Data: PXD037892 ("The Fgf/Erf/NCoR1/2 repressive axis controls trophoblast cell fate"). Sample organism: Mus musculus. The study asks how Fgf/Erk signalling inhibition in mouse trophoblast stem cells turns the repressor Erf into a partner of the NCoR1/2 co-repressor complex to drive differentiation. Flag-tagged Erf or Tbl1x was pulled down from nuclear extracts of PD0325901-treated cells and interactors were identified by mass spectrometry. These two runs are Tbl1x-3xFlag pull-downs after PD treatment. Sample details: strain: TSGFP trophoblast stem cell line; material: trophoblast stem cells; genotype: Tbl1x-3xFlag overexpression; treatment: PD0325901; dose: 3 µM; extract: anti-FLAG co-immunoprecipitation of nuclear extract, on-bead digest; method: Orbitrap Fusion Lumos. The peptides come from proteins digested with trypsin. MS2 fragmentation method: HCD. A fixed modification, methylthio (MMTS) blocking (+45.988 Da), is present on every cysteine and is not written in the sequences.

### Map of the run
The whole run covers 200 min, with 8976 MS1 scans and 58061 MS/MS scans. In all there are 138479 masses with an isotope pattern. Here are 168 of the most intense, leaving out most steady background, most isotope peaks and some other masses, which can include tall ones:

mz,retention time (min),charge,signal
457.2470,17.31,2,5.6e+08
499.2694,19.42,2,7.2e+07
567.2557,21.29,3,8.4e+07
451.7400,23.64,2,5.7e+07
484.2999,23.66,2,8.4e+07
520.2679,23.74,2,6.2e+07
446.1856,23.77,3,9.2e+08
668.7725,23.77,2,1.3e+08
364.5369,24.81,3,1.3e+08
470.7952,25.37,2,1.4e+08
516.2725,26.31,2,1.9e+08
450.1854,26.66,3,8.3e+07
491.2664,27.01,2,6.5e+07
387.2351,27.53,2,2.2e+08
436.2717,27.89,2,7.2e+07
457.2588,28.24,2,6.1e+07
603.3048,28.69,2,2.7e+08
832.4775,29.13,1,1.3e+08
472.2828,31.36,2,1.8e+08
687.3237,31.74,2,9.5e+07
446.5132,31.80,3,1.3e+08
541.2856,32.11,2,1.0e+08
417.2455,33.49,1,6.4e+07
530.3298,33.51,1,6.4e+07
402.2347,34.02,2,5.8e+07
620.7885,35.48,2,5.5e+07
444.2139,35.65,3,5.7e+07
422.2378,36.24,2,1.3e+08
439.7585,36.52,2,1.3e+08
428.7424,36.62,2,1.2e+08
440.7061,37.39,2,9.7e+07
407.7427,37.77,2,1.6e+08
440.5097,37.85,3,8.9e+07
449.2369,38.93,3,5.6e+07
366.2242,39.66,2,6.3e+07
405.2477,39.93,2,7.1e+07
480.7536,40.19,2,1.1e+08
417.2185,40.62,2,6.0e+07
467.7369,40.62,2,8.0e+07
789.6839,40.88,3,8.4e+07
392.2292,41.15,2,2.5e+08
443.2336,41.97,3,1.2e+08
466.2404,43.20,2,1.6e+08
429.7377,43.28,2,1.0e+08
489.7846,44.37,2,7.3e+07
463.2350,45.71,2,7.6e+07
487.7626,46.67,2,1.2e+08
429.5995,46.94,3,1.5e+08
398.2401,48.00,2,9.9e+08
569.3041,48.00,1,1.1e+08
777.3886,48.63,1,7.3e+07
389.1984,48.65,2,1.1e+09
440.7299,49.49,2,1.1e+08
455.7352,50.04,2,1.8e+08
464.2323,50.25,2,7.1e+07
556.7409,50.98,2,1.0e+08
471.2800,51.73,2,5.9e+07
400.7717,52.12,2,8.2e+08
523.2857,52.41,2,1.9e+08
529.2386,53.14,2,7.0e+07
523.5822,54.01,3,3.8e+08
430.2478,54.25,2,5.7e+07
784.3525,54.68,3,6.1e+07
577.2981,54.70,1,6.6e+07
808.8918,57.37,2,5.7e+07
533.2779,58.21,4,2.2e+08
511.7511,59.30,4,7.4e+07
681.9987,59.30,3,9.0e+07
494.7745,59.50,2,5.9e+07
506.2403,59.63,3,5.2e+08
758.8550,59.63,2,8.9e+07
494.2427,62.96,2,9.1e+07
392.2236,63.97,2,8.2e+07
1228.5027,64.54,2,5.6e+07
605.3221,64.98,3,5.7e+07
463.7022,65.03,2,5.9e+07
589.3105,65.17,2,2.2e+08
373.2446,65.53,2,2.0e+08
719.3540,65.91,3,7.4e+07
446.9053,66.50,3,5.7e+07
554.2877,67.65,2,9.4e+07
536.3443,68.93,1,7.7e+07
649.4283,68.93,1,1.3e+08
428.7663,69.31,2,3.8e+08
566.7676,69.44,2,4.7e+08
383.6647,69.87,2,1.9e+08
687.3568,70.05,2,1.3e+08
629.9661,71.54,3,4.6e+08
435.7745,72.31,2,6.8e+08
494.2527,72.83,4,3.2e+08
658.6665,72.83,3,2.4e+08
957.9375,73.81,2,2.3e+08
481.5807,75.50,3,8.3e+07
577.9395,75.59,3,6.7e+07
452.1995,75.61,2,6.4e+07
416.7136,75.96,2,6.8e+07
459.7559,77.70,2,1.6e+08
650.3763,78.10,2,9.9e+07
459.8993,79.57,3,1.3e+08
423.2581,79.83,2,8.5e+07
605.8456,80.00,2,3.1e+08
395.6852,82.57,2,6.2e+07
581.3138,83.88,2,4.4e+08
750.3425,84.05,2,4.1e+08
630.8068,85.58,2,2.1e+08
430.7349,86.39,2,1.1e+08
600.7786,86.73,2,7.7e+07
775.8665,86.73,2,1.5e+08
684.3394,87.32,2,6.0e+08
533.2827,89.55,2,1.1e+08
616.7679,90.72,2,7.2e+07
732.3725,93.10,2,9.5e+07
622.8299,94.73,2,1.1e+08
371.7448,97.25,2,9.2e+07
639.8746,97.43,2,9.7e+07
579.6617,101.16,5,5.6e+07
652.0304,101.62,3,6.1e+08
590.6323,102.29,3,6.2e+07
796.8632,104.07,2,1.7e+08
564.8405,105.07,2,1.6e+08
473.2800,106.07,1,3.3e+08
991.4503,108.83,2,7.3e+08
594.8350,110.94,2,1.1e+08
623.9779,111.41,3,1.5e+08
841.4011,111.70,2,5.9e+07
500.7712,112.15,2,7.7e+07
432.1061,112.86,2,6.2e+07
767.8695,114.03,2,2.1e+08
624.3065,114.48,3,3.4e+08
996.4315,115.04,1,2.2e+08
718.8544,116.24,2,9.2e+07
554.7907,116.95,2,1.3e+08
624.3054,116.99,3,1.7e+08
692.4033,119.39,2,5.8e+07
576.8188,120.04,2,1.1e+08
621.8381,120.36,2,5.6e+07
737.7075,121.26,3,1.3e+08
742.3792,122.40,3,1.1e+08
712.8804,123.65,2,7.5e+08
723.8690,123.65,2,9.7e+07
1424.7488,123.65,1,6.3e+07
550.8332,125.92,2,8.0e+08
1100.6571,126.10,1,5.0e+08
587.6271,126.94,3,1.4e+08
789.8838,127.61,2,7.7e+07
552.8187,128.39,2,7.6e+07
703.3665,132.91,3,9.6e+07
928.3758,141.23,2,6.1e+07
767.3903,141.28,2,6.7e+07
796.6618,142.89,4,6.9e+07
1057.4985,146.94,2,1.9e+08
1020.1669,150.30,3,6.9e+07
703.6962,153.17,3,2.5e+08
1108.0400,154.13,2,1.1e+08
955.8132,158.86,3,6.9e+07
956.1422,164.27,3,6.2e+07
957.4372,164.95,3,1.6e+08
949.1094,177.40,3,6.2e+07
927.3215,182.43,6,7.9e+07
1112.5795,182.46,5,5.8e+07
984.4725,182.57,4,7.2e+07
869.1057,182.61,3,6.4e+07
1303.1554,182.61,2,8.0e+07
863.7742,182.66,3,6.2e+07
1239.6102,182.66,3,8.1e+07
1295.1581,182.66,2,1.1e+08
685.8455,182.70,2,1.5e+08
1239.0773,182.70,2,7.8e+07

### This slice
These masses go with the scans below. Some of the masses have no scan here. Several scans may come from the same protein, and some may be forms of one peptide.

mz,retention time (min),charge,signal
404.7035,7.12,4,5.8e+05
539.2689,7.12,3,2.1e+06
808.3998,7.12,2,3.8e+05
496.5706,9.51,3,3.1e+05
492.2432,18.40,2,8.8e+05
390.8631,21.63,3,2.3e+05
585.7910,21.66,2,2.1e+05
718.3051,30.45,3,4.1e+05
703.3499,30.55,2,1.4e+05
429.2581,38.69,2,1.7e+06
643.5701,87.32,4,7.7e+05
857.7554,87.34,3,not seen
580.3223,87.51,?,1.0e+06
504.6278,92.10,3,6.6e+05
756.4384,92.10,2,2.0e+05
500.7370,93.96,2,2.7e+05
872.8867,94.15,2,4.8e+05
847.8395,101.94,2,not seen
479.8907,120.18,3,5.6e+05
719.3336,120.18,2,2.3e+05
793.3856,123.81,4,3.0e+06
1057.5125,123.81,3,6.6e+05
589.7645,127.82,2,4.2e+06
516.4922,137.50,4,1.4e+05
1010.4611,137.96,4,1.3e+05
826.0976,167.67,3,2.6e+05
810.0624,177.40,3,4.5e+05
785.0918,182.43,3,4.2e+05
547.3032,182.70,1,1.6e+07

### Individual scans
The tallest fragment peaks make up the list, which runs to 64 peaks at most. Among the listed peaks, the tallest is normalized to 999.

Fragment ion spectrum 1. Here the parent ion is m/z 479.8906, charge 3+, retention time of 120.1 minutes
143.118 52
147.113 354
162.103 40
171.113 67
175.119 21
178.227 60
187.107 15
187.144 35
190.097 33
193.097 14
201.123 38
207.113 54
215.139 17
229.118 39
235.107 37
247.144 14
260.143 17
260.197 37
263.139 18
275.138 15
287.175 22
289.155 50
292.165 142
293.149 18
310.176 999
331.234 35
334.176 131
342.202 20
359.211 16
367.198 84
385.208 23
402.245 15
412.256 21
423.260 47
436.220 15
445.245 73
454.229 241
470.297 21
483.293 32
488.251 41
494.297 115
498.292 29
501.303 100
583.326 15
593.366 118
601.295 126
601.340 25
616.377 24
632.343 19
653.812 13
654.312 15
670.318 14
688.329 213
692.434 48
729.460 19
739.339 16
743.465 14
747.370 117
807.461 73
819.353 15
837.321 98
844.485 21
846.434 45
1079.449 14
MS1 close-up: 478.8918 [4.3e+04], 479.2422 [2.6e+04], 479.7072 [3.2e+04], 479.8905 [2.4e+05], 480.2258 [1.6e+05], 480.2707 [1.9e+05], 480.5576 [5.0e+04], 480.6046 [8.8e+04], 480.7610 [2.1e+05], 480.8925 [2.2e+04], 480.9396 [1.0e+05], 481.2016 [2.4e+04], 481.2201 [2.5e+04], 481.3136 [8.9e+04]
ID: MKVELCSFSGYK
P(correct): 0.99
Close rivals: none in contention
Protein: Large ribosomal subunit protein eL24 (Rpl24, Q8BP67)
Ion assignments:
  147.113 y1
  310.176 y2
  367.198 y3
  454.229 y4
  601.295 y5
  688.329 y6
  837.321 y7
  1079.449 y9
  653.812 y11 2+
  260.143 b2
  359.211 b3
  488.251 b4
  601.340 b5
  293.149 y2-NH3
  436.220 y4-H2O
  670.318 y6-H2O
  583.326 b5-H2O
  292.165 b5-H2O 2+
  819.353 b7-H2O
  201.123 internal VE-CO
  207.113 internal SF-CO
  229.118 internal VE
  235.107 internal SF
  342.202 internal VEL
  470.297 internal KVEL
  654.312 y11 2+ 13C
Further peaks fit a co-eluting peptide: KTVTAMDVVYALK/3 at m/z 480.27, with y2 260.197, y3 331.234, y4 494.297, b5 501.303, y5 593.366, b6 632.343, y6 692.434, b7 747.370, y7 807.461, b8 846.434

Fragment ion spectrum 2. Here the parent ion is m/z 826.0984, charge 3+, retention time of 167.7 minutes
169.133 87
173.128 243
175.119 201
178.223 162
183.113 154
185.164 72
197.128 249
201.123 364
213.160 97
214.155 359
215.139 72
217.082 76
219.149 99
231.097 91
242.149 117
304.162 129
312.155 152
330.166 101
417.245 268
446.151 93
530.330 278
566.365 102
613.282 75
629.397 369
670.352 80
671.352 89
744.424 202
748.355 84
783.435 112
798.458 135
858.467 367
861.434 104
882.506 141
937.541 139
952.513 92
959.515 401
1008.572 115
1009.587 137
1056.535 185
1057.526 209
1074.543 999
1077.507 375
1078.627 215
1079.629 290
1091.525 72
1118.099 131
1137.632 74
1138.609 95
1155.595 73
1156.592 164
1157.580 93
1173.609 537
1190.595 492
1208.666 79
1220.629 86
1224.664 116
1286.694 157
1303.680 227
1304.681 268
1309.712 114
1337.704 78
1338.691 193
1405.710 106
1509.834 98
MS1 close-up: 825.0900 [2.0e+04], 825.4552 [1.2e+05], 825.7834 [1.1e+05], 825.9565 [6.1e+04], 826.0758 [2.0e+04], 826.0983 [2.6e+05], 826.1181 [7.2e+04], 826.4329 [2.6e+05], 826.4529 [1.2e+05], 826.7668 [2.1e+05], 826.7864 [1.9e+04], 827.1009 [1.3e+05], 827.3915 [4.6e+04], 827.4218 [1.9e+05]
ID: VTELEDKFDLLVDTNDVILER
P(correct): 0.99
Close rivals: none in contention
Protein: Exosome complex component 10 (Exosc10, P56960)
Ion assignments:
  175.119 y1
  304.162 y2
  417.245 y3
  530.330 y4
  629.397 y5
  744.424 y6
  858.467 y7
  959.515 y8
  1074.543 y9
  1173.609 y10
  1286.694 y11
  201.123 b2
  330.166 b3
  1077.507 b9
  1190.595 b10
  1303.680 b11
  1056.535 y9-H2O
  1155.595 y10-H2O
  1156.592 y10-NH3
  183.113 b2-H2O
  312.155 b3-H2O
  173.128 a2
  185.164 internal LV-CO
  213.160 internal LV
  217.082 internal DT
  231.097 internal TE
  446.151 internal DTND
  1304.681 b11 13C

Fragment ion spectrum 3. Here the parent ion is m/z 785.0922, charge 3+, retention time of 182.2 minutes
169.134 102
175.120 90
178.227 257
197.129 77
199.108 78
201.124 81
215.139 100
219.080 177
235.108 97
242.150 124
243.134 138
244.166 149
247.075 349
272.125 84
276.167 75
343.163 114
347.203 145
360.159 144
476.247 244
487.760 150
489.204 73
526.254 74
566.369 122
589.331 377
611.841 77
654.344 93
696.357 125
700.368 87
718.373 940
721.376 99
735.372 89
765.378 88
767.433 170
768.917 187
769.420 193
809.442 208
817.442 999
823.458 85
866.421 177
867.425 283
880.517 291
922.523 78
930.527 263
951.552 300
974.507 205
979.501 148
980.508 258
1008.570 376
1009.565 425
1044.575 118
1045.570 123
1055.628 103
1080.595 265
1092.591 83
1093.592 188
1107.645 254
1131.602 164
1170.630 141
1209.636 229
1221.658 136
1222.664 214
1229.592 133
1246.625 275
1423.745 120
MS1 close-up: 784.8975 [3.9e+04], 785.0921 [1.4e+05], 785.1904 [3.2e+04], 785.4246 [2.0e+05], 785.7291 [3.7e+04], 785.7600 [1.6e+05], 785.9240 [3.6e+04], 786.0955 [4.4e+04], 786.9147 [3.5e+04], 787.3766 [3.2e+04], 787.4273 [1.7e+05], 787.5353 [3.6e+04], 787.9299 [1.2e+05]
ID: KPGLEELLAGVDSNLVELEATR
P(correct): 0.99
Close rivals: none in contention
Protein: E3 ubiquitin-protein ligase TRIM56 (Trim56, Q80VI1)
Ion assignments:
  175.120 y1
  276.167 y2
  347.203 y3
  476.247 y4
  589.331 y5
  718.373 y6
  817.442 y7
  930.527 y8
  1044.575 y9
  1131.602 y10
  1246.625 y11
  979.501 y18 2+
  654.344 b6
  767.433 b7
  880.517 b8
  951.552 b9
  1008.570 b10
  1107.645 b11
  1222.664 b12
  611.841 b12 2+
  1423.745 b14
  768.917 b15 2+
  700.368 y6-H2O
  1229.592 y11-NH3
  809.442 b16-H2O 2+
  215.139 internal LE-CO
  242.150 internal LAG
  243.134 internal LE
  272.125 internal GVD
  343.163 internal AGVD
  526.254 internal PGLEE
  769.420 b15 2+ 13C
  1009.565 b10 13C
  1045.570 y9 13C

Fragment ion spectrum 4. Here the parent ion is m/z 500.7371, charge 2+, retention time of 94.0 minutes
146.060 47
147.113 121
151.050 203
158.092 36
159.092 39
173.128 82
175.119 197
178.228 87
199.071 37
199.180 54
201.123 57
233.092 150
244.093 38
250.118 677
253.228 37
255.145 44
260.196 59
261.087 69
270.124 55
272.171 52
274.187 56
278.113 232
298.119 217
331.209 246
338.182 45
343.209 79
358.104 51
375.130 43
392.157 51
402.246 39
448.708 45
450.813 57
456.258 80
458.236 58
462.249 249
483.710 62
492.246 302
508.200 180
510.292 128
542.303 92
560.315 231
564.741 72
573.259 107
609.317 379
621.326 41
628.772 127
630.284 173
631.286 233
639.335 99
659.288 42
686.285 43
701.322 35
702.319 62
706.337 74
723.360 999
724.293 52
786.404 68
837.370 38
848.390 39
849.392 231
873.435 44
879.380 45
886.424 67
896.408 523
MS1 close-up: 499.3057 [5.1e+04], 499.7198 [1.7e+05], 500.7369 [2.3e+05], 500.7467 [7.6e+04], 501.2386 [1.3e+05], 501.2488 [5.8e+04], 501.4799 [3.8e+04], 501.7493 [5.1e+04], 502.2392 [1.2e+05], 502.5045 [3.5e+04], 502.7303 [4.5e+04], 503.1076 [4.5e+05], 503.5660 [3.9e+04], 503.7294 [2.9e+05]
ID: NYNFMGVR
P(correct): 0.99
Close rivals: none in contention
Protein: Pre-mRNA-processing-splicing factor 8 (Prpf8, Q99PV0)
Ion assignments:
  175.119 y1
  274.187 y2
  331.209 y3
  462.249 y4
  609.317 y5
  723.360 y6
  886.424 y7
  278.113 b2
  392.157 b3
  158.092 y1-NH3
  706.337 y6-NH3
  261.087 b2-NH3
  375.130 b3-NH3
  250.118 a2

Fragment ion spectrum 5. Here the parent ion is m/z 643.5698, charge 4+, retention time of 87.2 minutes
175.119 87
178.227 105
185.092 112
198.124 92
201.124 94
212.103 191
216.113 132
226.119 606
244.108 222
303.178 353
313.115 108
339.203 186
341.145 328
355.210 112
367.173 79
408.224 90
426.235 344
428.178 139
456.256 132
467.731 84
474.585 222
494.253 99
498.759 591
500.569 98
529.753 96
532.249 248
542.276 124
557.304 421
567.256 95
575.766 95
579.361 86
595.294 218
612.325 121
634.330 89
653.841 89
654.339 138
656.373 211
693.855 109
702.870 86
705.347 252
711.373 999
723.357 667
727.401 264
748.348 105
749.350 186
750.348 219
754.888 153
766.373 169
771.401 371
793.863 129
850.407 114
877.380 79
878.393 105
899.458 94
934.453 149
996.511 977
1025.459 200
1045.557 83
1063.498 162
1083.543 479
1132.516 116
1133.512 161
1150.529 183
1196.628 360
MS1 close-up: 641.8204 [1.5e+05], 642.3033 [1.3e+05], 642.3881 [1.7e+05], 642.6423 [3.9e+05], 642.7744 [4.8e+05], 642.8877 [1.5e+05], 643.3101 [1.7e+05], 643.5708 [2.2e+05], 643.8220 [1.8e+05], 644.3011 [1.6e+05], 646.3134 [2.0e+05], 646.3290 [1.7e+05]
ID: GWIHTQPNESPQLSPQDVTTHAK
P(correct): 0.99
Close rivals: none in contention
Protein: Pre-mRNA-processing-splicing factor 8 (Prpf8, Q99PV0)
Ion assignments:
  355.210 y3
  456.256 y4
  557.304 y5
  656.373 y6
  771.401 y7
  899.458 y8
  996.511 y9
  498.759 y9 2+
  1083.543 y10
  542.276 y10 2+
  1196.628 y11
  711.373 y13 2+
  474.585 y13 3+
  754.888 y14 2+
  244.108 b2
  494.253 b4
  595.294 b5
  723.357 b6
  934.453 b8
  467.731 b8 2+
  1063.498 b9
  532.249 b9 2+
  1150.529 b10
  575.766 b10 2+
  201.124 y2-NH3
  653.841 y12-H2O 2+
  654.339 y12-NH3 2+
  705.347 b6-H2O
  1132.516 b10-H2O
  567.256 b10-NH3 2+
  216.113 a2
  185.092 internal SP
  198.124 internal QP-CO
  212.103 internal PN
  226.119 internal QP
  339.203 internal PQL
  341.145 internal PNE
  367.173 internal HTQ
  426.235 internal SPQL
  428.178 internal PNES
  1133.512 b10-H2O 13C

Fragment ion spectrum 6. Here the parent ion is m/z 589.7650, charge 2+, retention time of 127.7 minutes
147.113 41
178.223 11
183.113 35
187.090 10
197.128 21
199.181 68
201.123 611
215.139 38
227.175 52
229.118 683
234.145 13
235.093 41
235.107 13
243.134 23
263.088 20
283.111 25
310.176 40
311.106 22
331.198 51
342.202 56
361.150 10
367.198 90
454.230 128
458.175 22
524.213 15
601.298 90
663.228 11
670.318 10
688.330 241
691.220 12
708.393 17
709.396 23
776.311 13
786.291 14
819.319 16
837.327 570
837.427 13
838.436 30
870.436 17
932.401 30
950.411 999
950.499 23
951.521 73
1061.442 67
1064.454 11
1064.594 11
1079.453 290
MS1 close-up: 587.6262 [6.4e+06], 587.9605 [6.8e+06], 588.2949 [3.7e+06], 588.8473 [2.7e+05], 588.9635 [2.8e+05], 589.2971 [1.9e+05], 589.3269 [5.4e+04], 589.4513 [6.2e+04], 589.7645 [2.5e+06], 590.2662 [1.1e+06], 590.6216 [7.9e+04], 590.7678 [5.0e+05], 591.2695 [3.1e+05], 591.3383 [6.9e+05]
Against scan 1, the neutral mass is about 259.13 Da lighter. Recurring here: that scan's y1, y2, y3, y4, y5, y6, y7 and y9. Shifted by that mass: that scan's b4 to 229.118 (b2 here), b5 to 342.202 (b3 here).
ID: VELCSFSGYK
P(correct): 0.99
Close rivals: none in contention
Protein: Large ribosomal subunit protein eL24 (Rpl24, Q8BP67)
Ion assignments:
  147.113 y1
  310.176 y2
  367.198 y3
  454.230 y4
  601.298 y5
  688.330 y6
  837.327 y7
  950.411 y8
  1079.453 y9
  229.118 b2
  342.202 b3
  670.318 y6-H2O
  819.319 y7-H2O
  932.401 y8-H2O
  1061.442 y9-H2O
  201.123 a2
  215.139 internal EL-CO
  235.093 internal LC-CO
  235.107 internal SF
  243.134 internal EL
  263.088 internal LC

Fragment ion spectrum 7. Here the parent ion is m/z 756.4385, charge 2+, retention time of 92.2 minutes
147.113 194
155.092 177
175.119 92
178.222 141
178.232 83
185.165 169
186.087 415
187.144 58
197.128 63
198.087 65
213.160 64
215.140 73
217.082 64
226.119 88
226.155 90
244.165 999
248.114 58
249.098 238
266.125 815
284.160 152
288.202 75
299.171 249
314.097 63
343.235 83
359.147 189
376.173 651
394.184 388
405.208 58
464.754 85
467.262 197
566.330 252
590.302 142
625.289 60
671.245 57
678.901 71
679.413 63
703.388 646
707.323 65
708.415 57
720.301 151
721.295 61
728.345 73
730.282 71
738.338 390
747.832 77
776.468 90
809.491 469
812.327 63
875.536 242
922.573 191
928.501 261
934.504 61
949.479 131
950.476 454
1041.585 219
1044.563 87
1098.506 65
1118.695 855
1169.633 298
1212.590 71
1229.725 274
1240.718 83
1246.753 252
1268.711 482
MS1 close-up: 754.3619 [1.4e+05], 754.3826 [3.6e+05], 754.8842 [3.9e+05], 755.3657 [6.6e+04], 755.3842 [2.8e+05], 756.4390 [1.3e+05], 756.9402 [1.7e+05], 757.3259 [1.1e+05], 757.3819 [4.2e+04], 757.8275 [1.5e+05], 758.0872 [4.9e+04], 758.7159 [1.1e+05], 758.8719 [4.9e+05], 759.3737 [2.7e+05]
ID: HQQPVLPAGLQVPK
P(correct): 0.99
Close rivals: none in contention
Protein: Exosome complex component 10 (Exosc10, P56960)
Ion assignments:
  147.113 y1
  244.165 y2
  343.235 y3
  809.491 y8
  922.573 y9
  1118.695 y11
  1246.753 y12
  266.125 b2
  394.184 b3
  590.302 b5
  703.388 b6
  928.501 b9
  464.754 b9 2+
  1041.585 b10
  1169.633 b11
  1268.711 b12
  226.155 y2-H2O
  1229.725 y12-NH3
  248.114 b2-H2O
  249.098 b2-NH3
  376.173 b3-H2O
  1240.718 a12
  185.165 internal VL-CO
  197.128 internal PV
  213.160 internal VL
  226.119 internal QP
  299.171 internal GLQ
  467.262 internal PAGLQ
  566.330 internal PAGLQV

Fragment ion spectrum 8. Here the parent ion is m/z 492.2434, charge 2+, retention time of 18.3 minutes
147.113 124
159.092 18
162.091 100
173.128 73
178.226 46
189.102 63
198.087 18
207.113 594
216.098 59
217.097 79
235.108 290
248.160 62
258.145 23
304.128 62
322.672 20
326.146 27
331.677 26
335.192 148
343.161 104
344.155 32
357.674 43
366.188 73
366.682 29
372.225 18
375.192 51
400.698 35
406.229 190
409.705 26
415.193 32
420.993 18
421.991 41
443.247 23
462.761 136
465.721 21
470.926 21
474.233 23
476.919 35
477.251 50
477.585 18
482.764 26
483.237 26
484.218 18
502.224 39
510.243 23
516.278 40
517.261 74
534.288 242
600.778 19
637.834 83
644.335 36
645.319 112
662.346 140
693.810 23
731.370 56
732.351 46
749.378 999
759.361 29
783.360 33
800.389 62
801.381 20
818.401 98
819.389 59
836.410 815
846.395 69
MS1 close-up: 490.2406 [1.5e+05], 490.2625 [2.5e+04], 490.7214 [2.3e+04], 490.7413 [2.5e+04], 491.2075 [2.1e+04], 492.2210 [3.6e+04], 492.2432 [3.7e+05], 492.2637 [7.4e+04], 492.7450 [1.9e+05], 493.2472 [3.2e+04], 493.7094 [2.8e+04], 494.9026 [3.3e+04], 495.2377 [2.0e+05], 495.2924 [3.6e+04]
ID: FSSQQASTK
P(correct): 0.99
Close rivals: none in contention
Protein: PC4 and SFRS1-interacting protein (Psip1, Q99JF8)
Ion assignments:
  147.113 y1
  248.160 y2
  335.192 y3
  406.229 y4
  534.288 y5
  662.346 y6
  331.677 y6 2+
  749.378 y7
  375.192 y7 2+
  836.410 y8
  235.108 b2
  516.278 y5-H2O
  517.261 y5-NH3
  644.335 y6-H2O
  645.319 y6-NH3
  322.672 y6-H2O 2+
  731.370 y7-H2O
  732.351 y7-NH3
  366.188 y7-H2O 2+
  366.682 y7-NH3 2+
  818.401 y8-H2O
  819.389 y8-NH3
  409.705 y8-H2O 2+
  217.097 b2-H2O
  304.128 b3-H2O
  207.113 a2
  483.237 p-H2O 2+
  198.087 internal SQ-H2O
  216.098 internal SQ
  326.146 internal SQQ-H2O
  344.155 internal SQQ
  415.193 internal SQQA

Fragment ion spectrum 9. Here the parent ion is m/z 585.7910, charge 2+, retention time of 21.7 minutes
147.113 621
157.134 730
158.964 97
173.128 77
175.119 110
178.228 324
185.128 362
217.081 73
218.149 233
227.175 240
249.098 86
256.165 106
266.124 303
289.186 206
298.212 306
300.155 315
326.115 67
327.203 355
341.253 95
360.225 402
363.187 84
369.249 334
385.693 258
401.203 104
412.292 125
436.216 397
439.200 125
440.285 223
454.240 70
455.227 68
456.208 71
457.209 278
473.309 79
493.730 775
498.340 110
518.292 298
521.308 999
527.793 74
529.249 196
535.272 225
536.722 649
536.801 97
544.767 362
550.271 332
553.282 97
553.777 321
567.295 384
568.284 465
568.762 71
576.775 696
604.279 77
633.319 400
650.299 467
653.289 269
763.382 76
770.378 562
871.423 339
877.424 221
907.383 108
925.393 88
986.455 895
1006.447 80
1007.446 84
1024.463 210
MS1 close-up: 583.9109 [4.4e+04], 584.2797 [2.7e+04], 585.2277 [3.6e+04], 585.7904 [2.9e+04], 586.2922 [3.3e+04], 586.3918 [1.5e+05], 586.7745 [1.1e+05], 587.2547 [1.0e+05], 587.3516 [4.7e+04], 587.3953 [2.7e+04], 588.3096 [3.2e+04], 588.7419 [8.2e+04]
ID: ALDTHDQGSVK
P(correct): 0.99
Close rivals: none in contention
Protein: BRCA1-A complex subunit Abraxas 1 (Abraxas1, Q8BPZ8)
Ion assignments:
  147.113 y1
  518.292 y5
  633.319 y6
  770.378 y7
  385.693 y7 2+
  871.423 y8
  436.216 y8 2+
  986.455 y9
  493.730 y9 2+
  550.271 y10 2+
  185.128 b2
  300.155 b3
  401.203 b4
  653.289 b6
  925.393 b9
  1024.463 b10
  907.383 b9-H2O
  1007.446 b10-NH3
  157.134 a2
  217.081 internal DT

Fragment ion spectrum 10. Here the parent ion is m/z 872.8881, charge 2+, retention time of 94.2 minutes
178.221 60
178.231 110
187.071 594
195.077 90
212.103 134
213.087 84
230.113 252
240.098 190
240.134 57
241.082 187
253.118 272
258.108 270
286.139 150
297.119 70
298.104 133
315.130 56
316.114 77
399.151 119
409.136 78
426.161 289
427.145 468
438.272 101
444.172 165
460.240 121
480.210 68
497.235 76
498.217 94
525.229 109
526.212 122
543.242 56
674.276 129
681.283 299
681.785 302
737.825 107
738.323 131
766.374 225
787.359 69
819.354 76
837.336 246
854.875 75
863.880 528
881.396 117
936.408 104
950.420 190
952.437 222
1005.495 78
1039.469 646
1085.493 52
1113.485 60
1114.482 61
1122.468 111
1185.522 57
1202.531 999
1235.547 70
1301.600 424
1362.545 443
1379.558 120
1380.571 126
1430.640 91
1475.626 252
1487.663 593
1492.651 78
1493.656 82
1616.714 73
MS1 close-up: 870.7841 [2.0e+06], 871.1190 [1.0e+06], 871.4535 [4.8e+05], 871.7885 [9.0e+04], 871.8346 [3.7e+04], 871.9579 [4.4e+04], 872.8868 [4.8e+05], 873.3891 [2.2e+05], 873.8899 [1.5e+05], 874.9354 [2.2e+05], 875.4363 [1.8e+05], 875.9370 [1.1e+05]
ID: QEGEVYSADREDLYA
P(correct): 0.99
Close rivals: none in contention
Protein: Pre-mRNA-processing-splicing factor 8 (Prpf8, Q99PV0)
Ion assignments:
  253.118 y2
  766.374 y6
  881.396 y7
  952.437 y8
  1039.469 y9
  1202.531 y10
  1301.600 y11
  1430.640 y12
  1487.663 y13
  1616.714 y14
  258.108 b2
  315.130 b3
  444.172 b4
  543.242 b5
  1379.558 b12
  1492.651 b13
  240.098 b2-H2O
  241.082 b2-NH3
  297.119 b3-H2O
  298.104 b3-NH3
  426.161 b4-H2O
  427.145 b4-NH3
  525.229 b5-H2O
  526.212 b5-NH3
  1362.545 b12-NH3
  681.283 b12-H2O 2+
  1475.626 b13-NH3
  737.825 b13-H2O 2+
  738.323 b13-NH3 2+
  819.354 b14-H2O 2+
  230.113 a2
  863.880 p-H2O 2+
  187.071 internal EG
  286.139 internal GEV
  316.114 internal EGE
  681.785 b12-H2O 2+ 13C
  1380.571 b12 13C
  1493.656 b13 13C

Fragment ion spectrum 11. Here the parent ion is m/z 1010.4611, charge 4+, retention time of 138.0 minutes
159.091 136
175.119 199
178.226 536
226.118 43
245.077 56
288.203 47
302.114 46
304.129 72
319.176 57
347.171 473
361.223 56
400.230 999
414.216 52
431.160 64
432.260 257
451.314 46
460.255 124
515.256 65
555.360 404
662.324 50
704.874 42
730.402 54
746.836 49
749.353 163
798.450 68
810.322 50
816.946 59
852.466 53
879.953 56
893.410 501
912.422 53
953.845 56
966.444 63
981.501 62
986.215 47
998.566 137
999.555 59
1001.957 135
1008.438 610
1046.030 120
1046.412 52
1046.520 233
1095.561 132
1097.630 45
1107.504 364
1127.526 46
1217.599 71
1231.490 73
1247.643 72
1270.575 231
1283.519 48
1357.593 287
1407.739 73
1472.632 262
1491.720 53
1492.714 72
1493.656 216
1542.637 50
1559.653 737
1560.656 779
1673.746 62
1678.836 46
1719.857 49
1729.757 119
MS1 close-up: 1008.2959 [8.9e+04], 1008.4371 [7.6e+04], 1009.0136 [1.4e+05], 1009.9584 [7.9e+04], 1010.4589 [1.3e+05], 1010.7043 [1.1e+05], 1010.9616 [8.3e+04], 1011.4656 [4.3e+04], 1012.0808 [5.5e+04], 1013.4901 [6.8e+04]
ID: MP(+15.99)GEVQEEEWDEEDEVEEEAPKPDHFIQDPAVLR picked at isotope +1
P(correct): 0.70
Close rivals: M(+15.99)PGEVQEEEWDEEDEVEEEAPKPDHFIQDPAVLR picked at isotope +1 (0.20)
Localization is not certain.
Protein: Activating signal cointegrator 1 complex subunit 2 (Ascc2, Q91WR3)
Ion assignments, taking the likeliest candidate:
  175.119 y1
  288.203 y2
  555.360 y5
  798.450 y7
  1407.739 y12
  816.946 y14 2+
  852.466 y15 2+
  981.501 y17 2+
  1046.030 y18 2+
  1095.561 y19 2+
  1217.599 y21 2+
  302.114 b3
  431.160 b4
  1231.490 b10
  159.091 immonium W

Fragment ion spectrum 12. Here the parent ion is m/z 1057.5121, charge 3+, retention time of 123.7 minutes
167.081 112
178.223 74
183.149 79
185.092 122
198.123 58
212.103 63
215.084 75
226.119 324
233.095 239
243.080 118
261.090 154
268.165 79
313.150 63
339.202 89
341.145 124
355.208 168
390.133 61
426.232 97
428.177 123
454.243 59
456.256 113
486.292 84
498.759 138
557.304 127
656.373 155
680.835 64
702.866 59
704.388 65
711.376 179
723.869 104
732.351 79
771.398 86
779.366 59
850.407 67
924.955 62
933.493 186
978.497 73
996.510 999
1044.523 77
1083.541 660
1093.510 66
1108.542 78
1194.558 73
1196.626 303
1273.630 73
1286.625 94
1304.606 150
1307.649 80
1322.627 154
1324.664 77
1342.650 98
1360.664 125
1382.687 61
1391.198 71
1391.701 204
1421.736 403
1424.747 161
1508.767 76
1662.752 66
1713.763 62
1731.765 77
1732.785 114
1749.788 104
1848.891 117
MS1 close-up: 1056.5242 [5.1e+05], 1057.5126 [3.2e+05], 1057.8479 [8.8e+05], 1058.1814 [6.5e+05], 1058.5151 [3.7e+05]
Compared with scan 5, this peptide measures about 599.26 Da heavier. Shared peaks include that scan's y5, y6, y7, y9, y9 2+, y10, y11 and y13 2+. Moved by the same mass: that scan's b4 to 1093.510 (b9 here), b5 to 1194.558 (b10 here), b6 to 1322.627 (b11 here), b9 to 1662.752 (b14 here), b10 to 1749.788 (b15 here).
ID: EMEPLGWIHTQPNESPQLSPQDVTTHAK
P(correct): 0.99
Close rivals: none in contention
Protein: Pre-mRNA-processing-splicing factor 8 (Prpf8, Q99PV0)
Ion assignments:
  355.208 y3
  456.256 y4
  557.304 y5
  656.373 y6
  771.398 y7
  996.510 y9
  498.759 y9 2+
  1083.541 y10
  1196.626 y11
  1421.736 y13
  711.376 y13 2+
  1508.767 y14
  1848.891 y17
  924.955 y17 2+
  1391.198 y25 2+
  261.090 b2
  390.133 b3
  1093.510 b9
  1194.558 b10
  1322.627 b11
  1662.752 b14
  1749.788 b15
  978.497 y9-H2O
  1307.649 y12-NH3
  1382.687 y25-NH3 2+
  243.080 b2-H2O
  1304.606 b11-H2O
  1731.765 b15-H2O
  233.095 a2
  167.081 internal SP-H2O
  185.092 internal SP
  198.123 internal QP-CO
  212.103 internal PN
  226.119 internal QP
  268.165 internal PLG
  313.150 internal SPQ
  339.202 internal PQL
  341.145 internal PNE
  426.232 internal SPQL
  428.177 internal PNES
  454.243 internal PLGW
  704.388 internal PLGWIH
  1391.701 y25 2+ 13C

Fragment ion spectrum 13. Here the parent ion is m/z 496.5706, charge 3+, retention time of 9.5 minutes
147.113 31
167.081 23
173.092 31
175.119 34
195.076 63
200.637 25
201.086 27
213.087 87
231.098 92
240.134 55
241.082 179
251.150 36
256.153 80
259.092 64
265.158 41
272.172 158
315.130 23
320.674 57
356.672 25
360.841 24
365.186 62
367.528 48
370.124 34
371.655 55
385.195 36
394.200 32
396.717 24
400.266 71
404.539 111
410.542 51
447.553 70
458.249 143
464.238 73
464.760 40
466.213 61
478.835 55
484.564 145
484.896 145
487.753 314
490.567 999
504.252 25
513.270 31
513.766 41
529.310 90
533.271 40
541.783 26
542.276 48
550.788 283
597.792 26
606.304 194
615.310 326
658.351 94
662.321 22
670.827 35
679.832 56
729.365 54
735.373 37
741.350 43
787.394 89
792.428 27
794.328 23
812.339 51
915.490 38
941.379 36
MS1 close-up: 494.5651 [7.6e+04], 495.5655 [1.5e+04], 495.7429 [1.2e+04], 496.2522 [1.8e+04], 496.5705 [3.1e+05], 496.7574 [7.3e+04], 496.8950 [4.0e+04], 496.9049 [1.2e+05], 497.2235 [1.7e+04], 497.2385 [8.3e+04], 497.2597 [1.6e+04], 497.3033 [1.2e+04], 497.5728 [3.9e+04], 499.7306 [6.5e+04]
ID: EEEGQKEEEKPR
P(correct): 0.99
Close rivals: none in contention
Protein: PC4 and SFRS1-interacting protein (Psip1, Q99JF8)
Ion assignments:
  175.119 y1
  272.172 y2
  400.266 y3
  200.637 y3 2+
  529.310 y4
  265.158 y4 2+
  658.351 y5
  787.394 y6
  394.200 y6 2+
  915.490 y7
  458.249 y7 2+
  550.788 y9 2+
  367.528 y9 3+
  615.310 y10 2+
  410.542 y10 3+
  679.832 y11 2+
  259.092 b2
  256.153 y4-H2O 2+
  320.674 y5-H2O 2+
  385.195 y6-H2O 2+
  513.270 y8-H2O 2+
  513.766 y8-NH3 2+
  541.783 y9-H2O 2+
  542.276 y9-NH3 2+
  606.304 y10-H2O 2+
  670.827 y11-H2O 2+
  241.082 b2-H2O
  370.124 b3-H2O
  812.339 b7-H2O
  941.379 b8-H2O
  231.098 a2
  490.567 p-H2O 3+
  315.130 internal EGQ

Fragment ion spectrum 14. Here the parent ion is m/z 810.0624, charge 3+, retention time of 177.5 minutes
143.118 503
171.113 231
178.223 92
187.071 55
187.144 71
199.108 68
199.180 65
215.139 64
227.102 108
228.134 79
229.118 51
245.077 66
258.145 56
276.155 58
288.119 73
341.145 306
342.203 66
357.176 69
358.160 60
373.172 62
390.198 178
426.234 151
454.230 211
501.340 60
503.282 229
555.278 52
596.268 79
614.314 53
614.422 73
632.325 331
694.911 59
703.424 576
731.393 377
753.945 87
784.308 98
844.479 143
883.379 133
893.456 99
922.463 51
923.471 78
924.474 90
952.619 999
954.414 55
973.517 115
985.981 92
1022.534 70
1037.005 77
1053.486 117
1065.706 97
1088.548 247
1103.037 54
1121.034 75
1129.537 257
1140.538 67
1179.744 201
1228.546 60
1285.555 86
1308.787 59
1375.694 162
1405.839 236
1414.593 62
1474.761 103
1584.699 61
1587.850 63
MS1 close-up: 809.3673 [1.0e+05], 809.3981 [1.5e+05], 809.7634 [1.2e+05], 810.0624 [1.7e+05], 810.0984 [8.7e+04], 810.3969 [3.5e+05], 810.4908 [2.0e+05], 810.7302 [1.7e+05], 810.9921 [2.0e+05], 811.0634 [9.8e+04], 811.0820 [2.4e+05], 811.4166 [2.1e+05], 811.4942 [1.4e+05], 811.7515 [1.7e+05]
ID: AVGETPCHLVSSLDELVELNEK
P(correct): 0.99
Close rivals: none in contention
Protein: Exosome complex component 10 (Exosc10, P56960)
Ion assignments:
  276.155 y2
  390.198 y3
  503.282 y4
  632.325 y5
  731.393 y6
  844.479 y7
  973.517 y8
  1088.548 y9
  1375.694 y12
  1474.761 y13
  1587.850 y14
  985.981 y17 2+
  1129.537 y20 2+
  171.113 b2
  228.134 b3
  357.176 b4
  555.278 b6
  954.414 b9
  1053.486 b10
  1584.699 b15
  258.145 y2-H2O
  373.172 y3-NH3
  614.314 y5-H2O
  1121.034 y20-NH3 2+
  143.118 a2
  187.071 internal GE
  199.108 internal TP
  229.118 internal LD
  245.077 internal DE
  288.119 internal GET
  342.203 internal ELV
  358.160 internal LDE
  596.268 internal PCHLV
Further peaks fit a co-eluting peptide: ITPENLPQILLQLK/2 at m/z 810.49, with b2 215.139, y4 501.340, y5 614.422, y8 952.619, y9 1065.706, y10 1179.744, y11 1308.787, y12 1405.839

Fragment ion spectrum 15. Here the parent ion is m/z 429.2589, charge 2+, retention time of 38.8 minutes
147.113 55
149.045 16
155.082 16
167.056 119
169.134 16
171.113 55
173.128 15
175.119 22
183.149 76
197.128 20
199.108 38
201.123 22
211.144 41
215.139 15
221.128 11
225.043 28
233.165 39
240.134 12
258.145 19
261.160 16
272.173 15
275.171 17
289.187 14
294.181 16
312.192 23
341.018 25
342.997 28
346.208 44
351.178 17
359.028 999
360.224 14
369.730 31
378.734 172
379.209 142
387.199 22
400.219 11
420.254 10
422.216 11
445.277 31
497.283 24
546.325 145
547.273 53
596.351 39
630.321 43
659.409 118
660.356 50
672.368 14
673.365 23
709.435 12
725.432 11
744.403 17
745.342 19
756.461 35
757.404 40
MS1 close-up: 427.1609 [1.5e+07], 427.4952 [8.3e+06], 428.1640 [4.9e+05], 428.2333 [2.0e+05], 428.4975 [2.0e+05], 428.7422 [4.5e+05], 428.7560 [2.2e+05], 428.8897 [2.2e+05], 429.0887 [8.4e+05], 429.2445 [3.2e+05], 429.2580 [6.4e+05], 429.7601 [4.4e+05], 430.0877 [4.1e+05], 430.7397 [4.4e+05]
ID: TPLTVAQK
P(correct): 0.99
Close rivals: none in contention
Protein: Exosome complex component 10 (Exosc10, P56960)
Ion assignments:
  147.113 y1
  275.171 y2
  346.208 y3
  445.277 y4
  546.325 y5
  659.409 y6
  756.461 y7
  378.734 y7 2+
  199.108 b2
  312.192 b3
  258.145 y2-NH3
  369.730 y7-H2O 2+
  294.181 b3-H2O
  171.113 a2
  420.254 p-H2O 2+
  400.219 internal TVAQ

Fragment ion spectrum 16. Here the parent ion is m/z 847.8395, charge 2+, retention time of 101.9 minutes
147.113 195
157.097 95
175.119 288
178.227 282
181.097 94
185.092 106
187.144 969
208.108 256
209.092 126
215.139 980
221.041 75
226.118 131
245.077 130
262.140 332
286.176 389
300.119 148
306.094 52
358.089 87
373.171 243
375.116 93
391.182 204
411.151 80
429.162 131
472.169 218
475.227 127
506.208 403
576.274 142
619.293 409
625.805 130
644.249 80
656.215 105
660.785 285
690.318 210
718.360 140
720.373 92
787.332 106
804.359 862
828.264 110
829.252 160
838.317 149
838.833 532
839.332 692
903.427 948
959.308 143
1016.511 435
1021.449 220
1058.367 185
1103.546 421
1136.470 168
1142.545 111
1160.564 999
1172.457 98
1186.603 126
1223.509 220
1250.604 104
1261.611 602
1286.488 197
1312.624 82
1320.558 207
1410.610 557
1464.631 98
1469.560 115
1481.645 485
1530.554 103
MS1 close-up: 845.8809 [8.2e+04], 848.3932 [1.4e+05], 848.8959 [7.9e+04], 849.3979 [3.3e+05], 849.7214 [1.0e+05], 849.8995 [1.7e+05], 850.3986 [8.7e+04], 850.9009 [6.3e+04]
ID: QPCPSDGDMVIDEDK
P(correct): 0.99
Close rivals: none in contention
Protein: PC4 and SFRS1-interacting protein (Psip1, Q99JF8)
Ion assignments:
  147.113 y1
  262.140 y2
  391.182 y3
  506.208 y4
  619.293 y5
  718.360 y6
  1021.449 y9
  1136.470 y10
  1223.509 y11
  1320.558 y12
  660.785 y12 2+
  1469.560 y13
  226.118 b2
  375.116 b3
  472.169 b4
  373.171 y3-H2O
  208.108 b2-H2O
  209.092 b2-NH3
  358.089 b3-NH3
  656.215 b6-H2O
  828.264 b8-H2O
  829.252 b8-NH3
  959.308 b9-H2O
  1058.367 b10-H2O
  1286.488 b12-H2O
  1530.554 b14-H2O
  838.833 p-H2O 2+
  839.332 p-NH3 2+
  300.119 internal PSD

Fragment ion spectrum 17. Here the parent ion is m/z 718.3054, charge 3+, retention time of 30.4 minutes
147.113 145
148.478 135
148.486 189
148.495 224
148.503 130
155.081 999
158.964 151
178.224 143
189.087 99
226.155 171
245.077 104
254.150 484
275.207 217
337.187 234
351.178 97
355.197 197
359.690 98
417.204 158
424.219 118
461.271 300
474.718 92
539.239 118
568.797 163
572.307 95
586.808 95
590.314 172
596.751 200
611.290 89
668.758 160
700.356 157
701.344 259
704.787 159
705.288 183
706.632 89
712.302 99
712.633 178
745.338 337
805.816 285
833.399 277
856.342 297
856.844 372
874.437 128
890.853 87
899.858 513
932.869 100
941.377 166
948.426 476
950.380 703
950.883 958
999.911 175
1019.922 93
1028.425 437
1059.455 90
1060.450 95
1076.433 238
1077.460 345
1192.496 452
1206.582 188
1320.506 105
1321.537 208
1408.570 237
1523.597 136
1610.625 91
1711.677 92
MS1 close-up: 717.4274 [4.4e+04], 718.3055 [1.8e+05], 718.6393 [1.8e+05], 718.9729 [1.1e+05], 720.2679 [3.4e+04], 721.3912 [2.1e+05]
ID: PGVTSTSDSEDEDDQEGEKK
P(correct): 0.99
Close rivals: none in contention
Protein: PC4 and SFRS1-interacting protein (Psip1, Q99JF8)
Ion assignments:
  147.113 y1
  275.207 y2
  461.271 y4
  590.314 y5
  359.690 y6 2+
  833.399 y7
  417.204 y7 2+
  948.426 y8
  474.718 y8 2+
  1077.460 y9
  539.239 y9 2+
  1192.496 y10
  596.751 y10 2+
  1321.537 y11
  1408.570 y12
  704.787 y12 2+
  1523.597 y13
  1610.625 y14
  805.816 y14 2+
  1711.677 y15
  856.342 y15 2+
  899.858 y16 2+
  950.380 y17 2+
  999.911 y18 2+
  1028.425 y19 2+
  155.081 b2
  254.150 b3
  355.197 b4
  745.338 b8
  1076.433 b11
  1320.506 b13
  572.307 y5-H2O
  700.356 y6-H2O
  701.344 y6-NH3
  351.178 y6-NH3 2+
  1059.455 y9-H2O
  1060.450 y9-NH3
  890.853 y16-H2O 2+
  941.377 y17-H2O 2+
  1019.922 y19-NH3 2+
  337.187 b4-H2O
  424.219 b5-H2O
  226.155 a3
  712.302 p-H2O 3+
  712.633 p-NH3 3+
  189.087 internal TS
  245.077 internal ED
  705.288 y12 2+ 13C
  856.844 y15 2+ 13C
  950.883 y17 2+ 13C

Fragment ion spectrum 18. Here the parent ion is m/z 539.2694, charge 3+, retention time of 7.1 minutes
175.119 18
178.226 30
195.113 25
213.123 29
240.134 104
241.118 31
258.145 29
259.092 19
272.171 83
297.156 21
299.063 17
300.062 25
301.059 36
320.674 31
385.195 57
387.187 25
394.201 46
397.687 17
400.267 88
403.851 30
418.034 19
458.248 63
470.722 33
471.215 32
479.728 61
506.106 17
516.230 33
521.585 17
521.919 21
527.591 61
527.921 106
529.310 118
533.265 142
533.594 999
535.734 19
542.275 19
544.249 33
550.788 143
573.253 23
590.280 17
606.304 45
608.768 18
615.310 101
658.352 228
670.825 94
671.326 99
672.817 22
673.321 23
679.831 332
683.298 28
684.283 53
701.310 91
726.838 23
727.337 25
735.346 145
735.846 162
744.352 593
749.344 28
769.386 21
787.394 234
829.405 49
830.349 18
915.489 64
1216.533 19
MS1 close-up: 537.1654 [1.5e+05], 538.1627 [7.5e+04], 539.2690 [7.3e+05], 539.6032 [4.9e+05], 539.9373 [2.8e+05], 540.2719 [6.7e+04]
Against scan 13, the neutral mass is about 128.10 Da heavier. The peaks in common include scan 13's y5, y6, y6 2+, y7, y7 2+, y9 2+, y10 2+ and y11 2+. Moved by the same mass: scan 13's b2 to 387.187 (b3 here).
ID: KEEEGQKEEEKPR
P(correct): 0.99
Close rivals: none in contention
Protein: PC4 and SFRS1-interacting protein (Psip1, Q99JF8)
Ion assignments:
  175.119 y1
  272.171 y2
  400.267 y3
  529.310 y4
  658.352 y5
  787.394 y6
  394.201 y6 2+
  915.489 y7
  458.248 y7 2+
  550.788 y9 2+
  615.310 y10 2+
  679.831 y11 2+
  744.352 y12 2+
  258.145 b2
  387.187 b3
  516.230 b4
  573.253 b5
  701.310 b6
  829.405 b7
  479.728 b8 2+
  544.249 b9 2+
  1216.533 b10
  608.768 b10 2+
  672.817 b11 2+
  320.674 y5-H2O 2+
  769.386 y6-H2O
  385.195 y6-H2O 2+
  542.275 y9-NH3 2+
  606.304 y10-H2O 2+
  670.825 y11-H2O 2+
  735.346 y12-H2O 2+
  240.134 b2-H2O
  241.118 b2-NH3
  683.298 b6-H2O
  684.283 b6-NH3
  470.722 b8-H2O 2+
  471.215 b8-NH3 2+
  535.734 b9-NH3 2+
  533.265 p-H2O 3+
  533.594 p-NH3 3+
  259.092 internal EE
  671.326 y11-H2O 2+ 13C
  673.321 b11 2+ 13C
  735.846 y12-H2O 2+ 13C

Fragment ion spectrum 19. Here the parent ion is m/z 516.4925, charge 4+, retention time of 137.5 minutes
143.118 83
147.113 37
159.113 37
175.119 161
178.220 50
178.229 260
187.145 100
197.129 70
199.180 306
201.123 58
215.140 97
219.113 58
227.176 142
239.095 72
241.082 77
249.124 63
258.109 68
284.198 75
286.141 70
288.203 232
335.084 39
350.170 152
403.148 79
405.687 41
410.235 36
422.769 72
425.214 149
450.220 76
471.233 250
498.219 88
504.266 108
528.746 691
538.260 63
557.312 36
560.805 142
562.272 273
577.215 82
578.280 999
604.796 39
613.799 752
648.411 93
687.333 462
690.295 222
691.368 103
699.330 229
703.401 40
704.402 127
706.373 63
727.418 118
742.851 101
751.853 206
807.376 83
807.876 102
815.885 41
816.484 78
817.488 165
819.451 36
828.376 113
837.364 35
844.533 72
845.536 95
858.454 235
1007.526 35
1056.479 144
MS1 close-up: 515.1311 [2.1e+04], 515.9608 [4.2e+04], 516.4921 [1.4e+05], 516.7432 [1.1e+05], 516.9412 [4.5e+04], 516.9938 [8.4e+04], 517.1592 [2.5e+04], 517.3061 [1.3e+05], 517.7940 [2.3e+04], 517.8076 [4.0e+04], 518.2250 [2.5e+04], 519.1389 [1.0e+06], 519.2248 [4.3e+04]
ID: LLGCQEFAVDLEHHSYR
P(correct): 0.99
Close rivals: none in contention
Protein: Exosome complex component 10 (Exosc10, P56960)
Ion assignments:
  175.119 y1
  425.214 y3
  562.272 y4
  699.330 y5
  350.170 y5 2+
  828.376 y6
  471.233 y7 2+
  1056.479 y8
  528.746 y8 2+
  578.280 y9 2+
  613.799 y10 2+
  687.333 y11 2+
  751.853 y12 2+
  815.885 y13 2+
  227.176 b2
  284.198 b3
  690.295 b6
  837.364 b7
  405.687 y6-H2O 2+
  604.796 y10-H2O 2+
  742.851 y12-H2O 2+
  807.376 y13-NH3 2+
  199.180 a2
  219.113 internal FA
  258.109 internal QE
  286.141 internal AVD
  335.084 internal GCQ
  807.876 y13-NH3 2+ 13C

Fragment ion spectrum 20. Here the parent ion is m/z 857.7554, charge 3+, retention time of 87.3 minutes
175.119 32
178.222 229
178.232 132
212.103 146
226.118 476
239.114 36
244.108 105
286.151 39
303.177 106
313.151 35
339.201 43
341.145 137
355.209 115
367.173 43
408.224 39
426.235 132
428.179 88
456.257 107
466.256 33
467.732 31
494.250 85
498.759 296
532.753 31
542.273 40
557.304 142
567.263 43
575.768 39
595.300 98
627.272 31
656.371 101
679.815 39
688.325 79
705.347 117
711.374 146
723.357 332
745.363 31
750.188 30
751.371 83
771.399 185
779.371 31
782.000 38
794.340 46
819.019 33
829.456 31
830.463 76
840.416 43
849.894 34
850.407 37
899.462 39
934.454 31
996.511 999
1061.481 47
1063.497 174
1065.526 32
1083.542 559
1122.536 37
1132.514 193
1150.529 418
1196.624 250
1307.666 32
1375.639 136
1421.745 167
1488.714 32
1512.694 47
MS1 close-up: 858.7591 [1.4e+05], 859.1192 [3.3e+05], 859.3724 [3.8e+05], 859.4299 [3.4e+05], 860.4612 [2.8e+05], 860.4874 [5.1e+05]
Same neutral mass as scan 5, at another charge and at about the same time. The peaks in common include that scan's y7, y8, y9, y9 2+, y10, y10 2+, y11 and y13 2+.
ID: GWIHTQPNESPQLSPQDVTTHAK
P(correct): 0.99
Close rivals: none in contention
Protein: Pre-mRNA-processing-splicing factor 8 (Prpf8, Q99PV0)
Ion assignments:
  355.209 y3
  456.257 y4
  557.304 y5
  656.371 y6
  771.399 y7
  899.462 y8
  996.511 y9
  498.759 y9 2+
  1083.542 y10
  542.273 y10 2+
  1196.624 y11
  1421.745 y13
  711.374 y13 2+
  244.108 b2
  494.250 b4
  595.300 b5
  723.357 b6
  934.454 b8
  467.732 b8 2+
  1063.497 b9
  1150.529 b10
  575.768 b10 2+
  1375.639 b12
  688.325 b12 2+
  1488.714 b13
  1065.526 y10-H2O
  1307.666 y12-NH3
  705.347 b6-H2O
  1132.514 b10-H2O
  679.815 b12-NH3 2+
  779.371 b14-H2O 2+
  466.256 a4
  1122.536 a10
  212.103 internal PN
  226.118 internal QP
  239.114 internal HT
  313.151 internal SPQ
  339.201 internal PQL
  341.145 internal PNE
  367.173 internal HTQ
  426.235 internal SPQL
  428.179 internal PNES

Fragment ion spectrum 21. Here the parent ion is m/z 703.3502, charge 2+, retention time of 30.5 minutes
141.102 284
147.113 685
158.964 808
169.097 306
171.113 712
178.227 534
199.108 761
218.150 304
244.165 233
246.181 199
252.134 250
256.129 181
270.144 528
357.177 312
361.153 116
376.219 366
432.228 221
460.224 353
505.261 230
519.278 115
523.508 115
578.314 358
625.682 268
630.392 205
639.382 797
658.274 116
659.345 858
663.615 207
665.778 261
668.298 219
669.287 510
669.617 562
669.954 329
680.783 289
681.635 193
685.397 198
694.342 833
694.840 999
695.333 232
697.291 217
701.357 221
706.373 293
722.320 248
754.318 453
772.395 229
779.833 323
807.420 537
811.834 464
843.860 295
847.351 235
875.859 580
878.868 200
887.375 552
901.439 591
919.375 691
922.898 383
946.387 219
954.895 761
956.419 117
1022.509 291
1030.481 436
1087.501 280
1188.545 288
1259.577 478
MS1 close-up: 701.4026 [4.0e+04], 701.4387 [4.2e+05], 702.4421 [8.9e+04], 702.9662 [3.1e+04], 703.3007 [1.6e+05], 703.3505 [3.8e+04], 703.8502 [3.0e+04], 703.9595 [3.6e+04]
ID: RSLGESAAEEGTAK
P(correct): 0.99
Close rivals: none in contention
Protein: Ribonuclease P protein subunit p25 (Rpp25, Q91WE3)
Ion assignments:
  147.113 y1
  218.150 y2
  376.219 y4
  505.261 y5
  701.357 b7
  772.395 b8
  901.439 b9
  1030.481 b10
  1087.501 b11
  1188.545 b12
  1259.577 b13
  694.342 p-H2O 2+
  694.840 p-NH3 2+

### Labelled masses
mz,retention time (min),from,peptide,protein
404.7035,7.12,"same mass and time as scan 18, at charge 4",KEEEGQKEEEKPR,Psip1
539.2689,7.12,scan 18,KEEEGQKEEEKPR,Psip1
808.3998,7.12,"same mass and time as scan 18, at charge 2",KEEEGQKEEEKPR,Psip1
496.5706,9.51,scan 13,EEEGQKEEEKPR,Psip1
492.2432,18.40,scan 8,FSSQQASTK,Psip1
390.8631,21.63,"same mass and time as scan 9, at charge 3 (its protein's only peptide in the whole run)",ALDTHDQGSVK,Abraxas1 (rests on one peptide)
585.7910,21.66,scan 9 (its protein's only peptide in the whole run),ALDTHDQGSVK,Abraxas1 (rests on one peptide)
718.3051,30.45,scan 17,PGVTSTSDSEDEDDQEGEKK,Psip1
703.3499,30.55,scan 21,RSLGESAAEEGTAK,Rpp25
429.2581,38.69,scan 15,TPLTVAQK,Exosc10
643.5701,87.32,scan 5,GWIHTQPNESPQLSPQDVTTHAK,Prpf8
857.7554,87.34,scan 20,GWIHTQPNESPQLSPQDVTTHAK,Prpf8
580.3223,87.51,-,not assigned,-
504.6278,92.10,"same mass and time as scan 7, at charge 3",HQQPVLPAGLQVPK,Exosc10
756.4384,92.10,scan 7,HQQPVLPAGLQVPK,Exosc10
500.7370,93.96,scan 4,NYNFMGVR,Prpf8
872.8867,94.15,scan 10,QEGEVYSADREDLYA,Prpf8
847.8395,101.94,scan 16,QPCPSDGDMVIDEDK,Psip1
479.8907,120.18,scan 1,MKVELCSFSGYK,Rpl24
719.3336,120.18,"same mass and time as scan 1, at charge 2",MKVELCSFSGYK,Rpl24
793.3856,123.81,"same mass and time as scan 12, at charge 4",EMEPLGWIHTQPNESPQLSPQDVTTHAK,Prpf8
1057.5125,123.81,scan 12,EMEPLGWIHTQPNESPQLSPQDVTTHAK,Prpf8
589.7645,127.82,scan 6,VELCSFSGYK,Rpl24
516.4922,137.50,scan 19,LLGCQEFAVDLEHHSYR,Exosc10
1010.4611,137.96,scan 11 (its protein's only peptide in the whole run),MP(+15.99)GEVQEEEWDEEDEVEEEAPKPDHFIQDPAVLR picked at isotope +1 (site uncertain),Ascc2 (rests on one peptide)
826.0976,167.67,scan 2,VTELEDKFDLLVDTNDVILER,Exosc10
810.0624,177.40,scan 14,AVGETPCHLVSSLDELVELNEK,Exosc10
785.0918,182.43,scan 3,KPGLEELLAGVDSNLVELEATR,Trim56
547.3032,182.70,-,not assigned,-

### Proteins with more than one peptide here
- Scans 1 and 6: 2 peptides of Large ribosomal subunit protein eL24 (Rpl24, Q8BP67). These scans cover residues 1-12 of its 157 residues.
- Scans 2, 7, 14, 15 and 19: 5 peptides of Exosome complex component 10 (Exosc10, P56960). These scans cover residues 103-123, 137-150, 282-320 and 672-679 of its 887 residues.
- Scans 4, 5, 10, 12 and 20: 4 peptides of Pre-mRNA-processing-splicing factor 8 (Prpf8, Q99PV0). These scans cover residues 2171-2198, 2280-2287 and 2321-2335 of its 2335 residues.
- Scans 8, 13, 16, 17 and 18: 5 peptides of PC4 and SFRS1-interacting protein (Psip1, Q99JF8). These scans cover residues 92-100, 201-215, 232-244 and 266-285 of its 528 residues.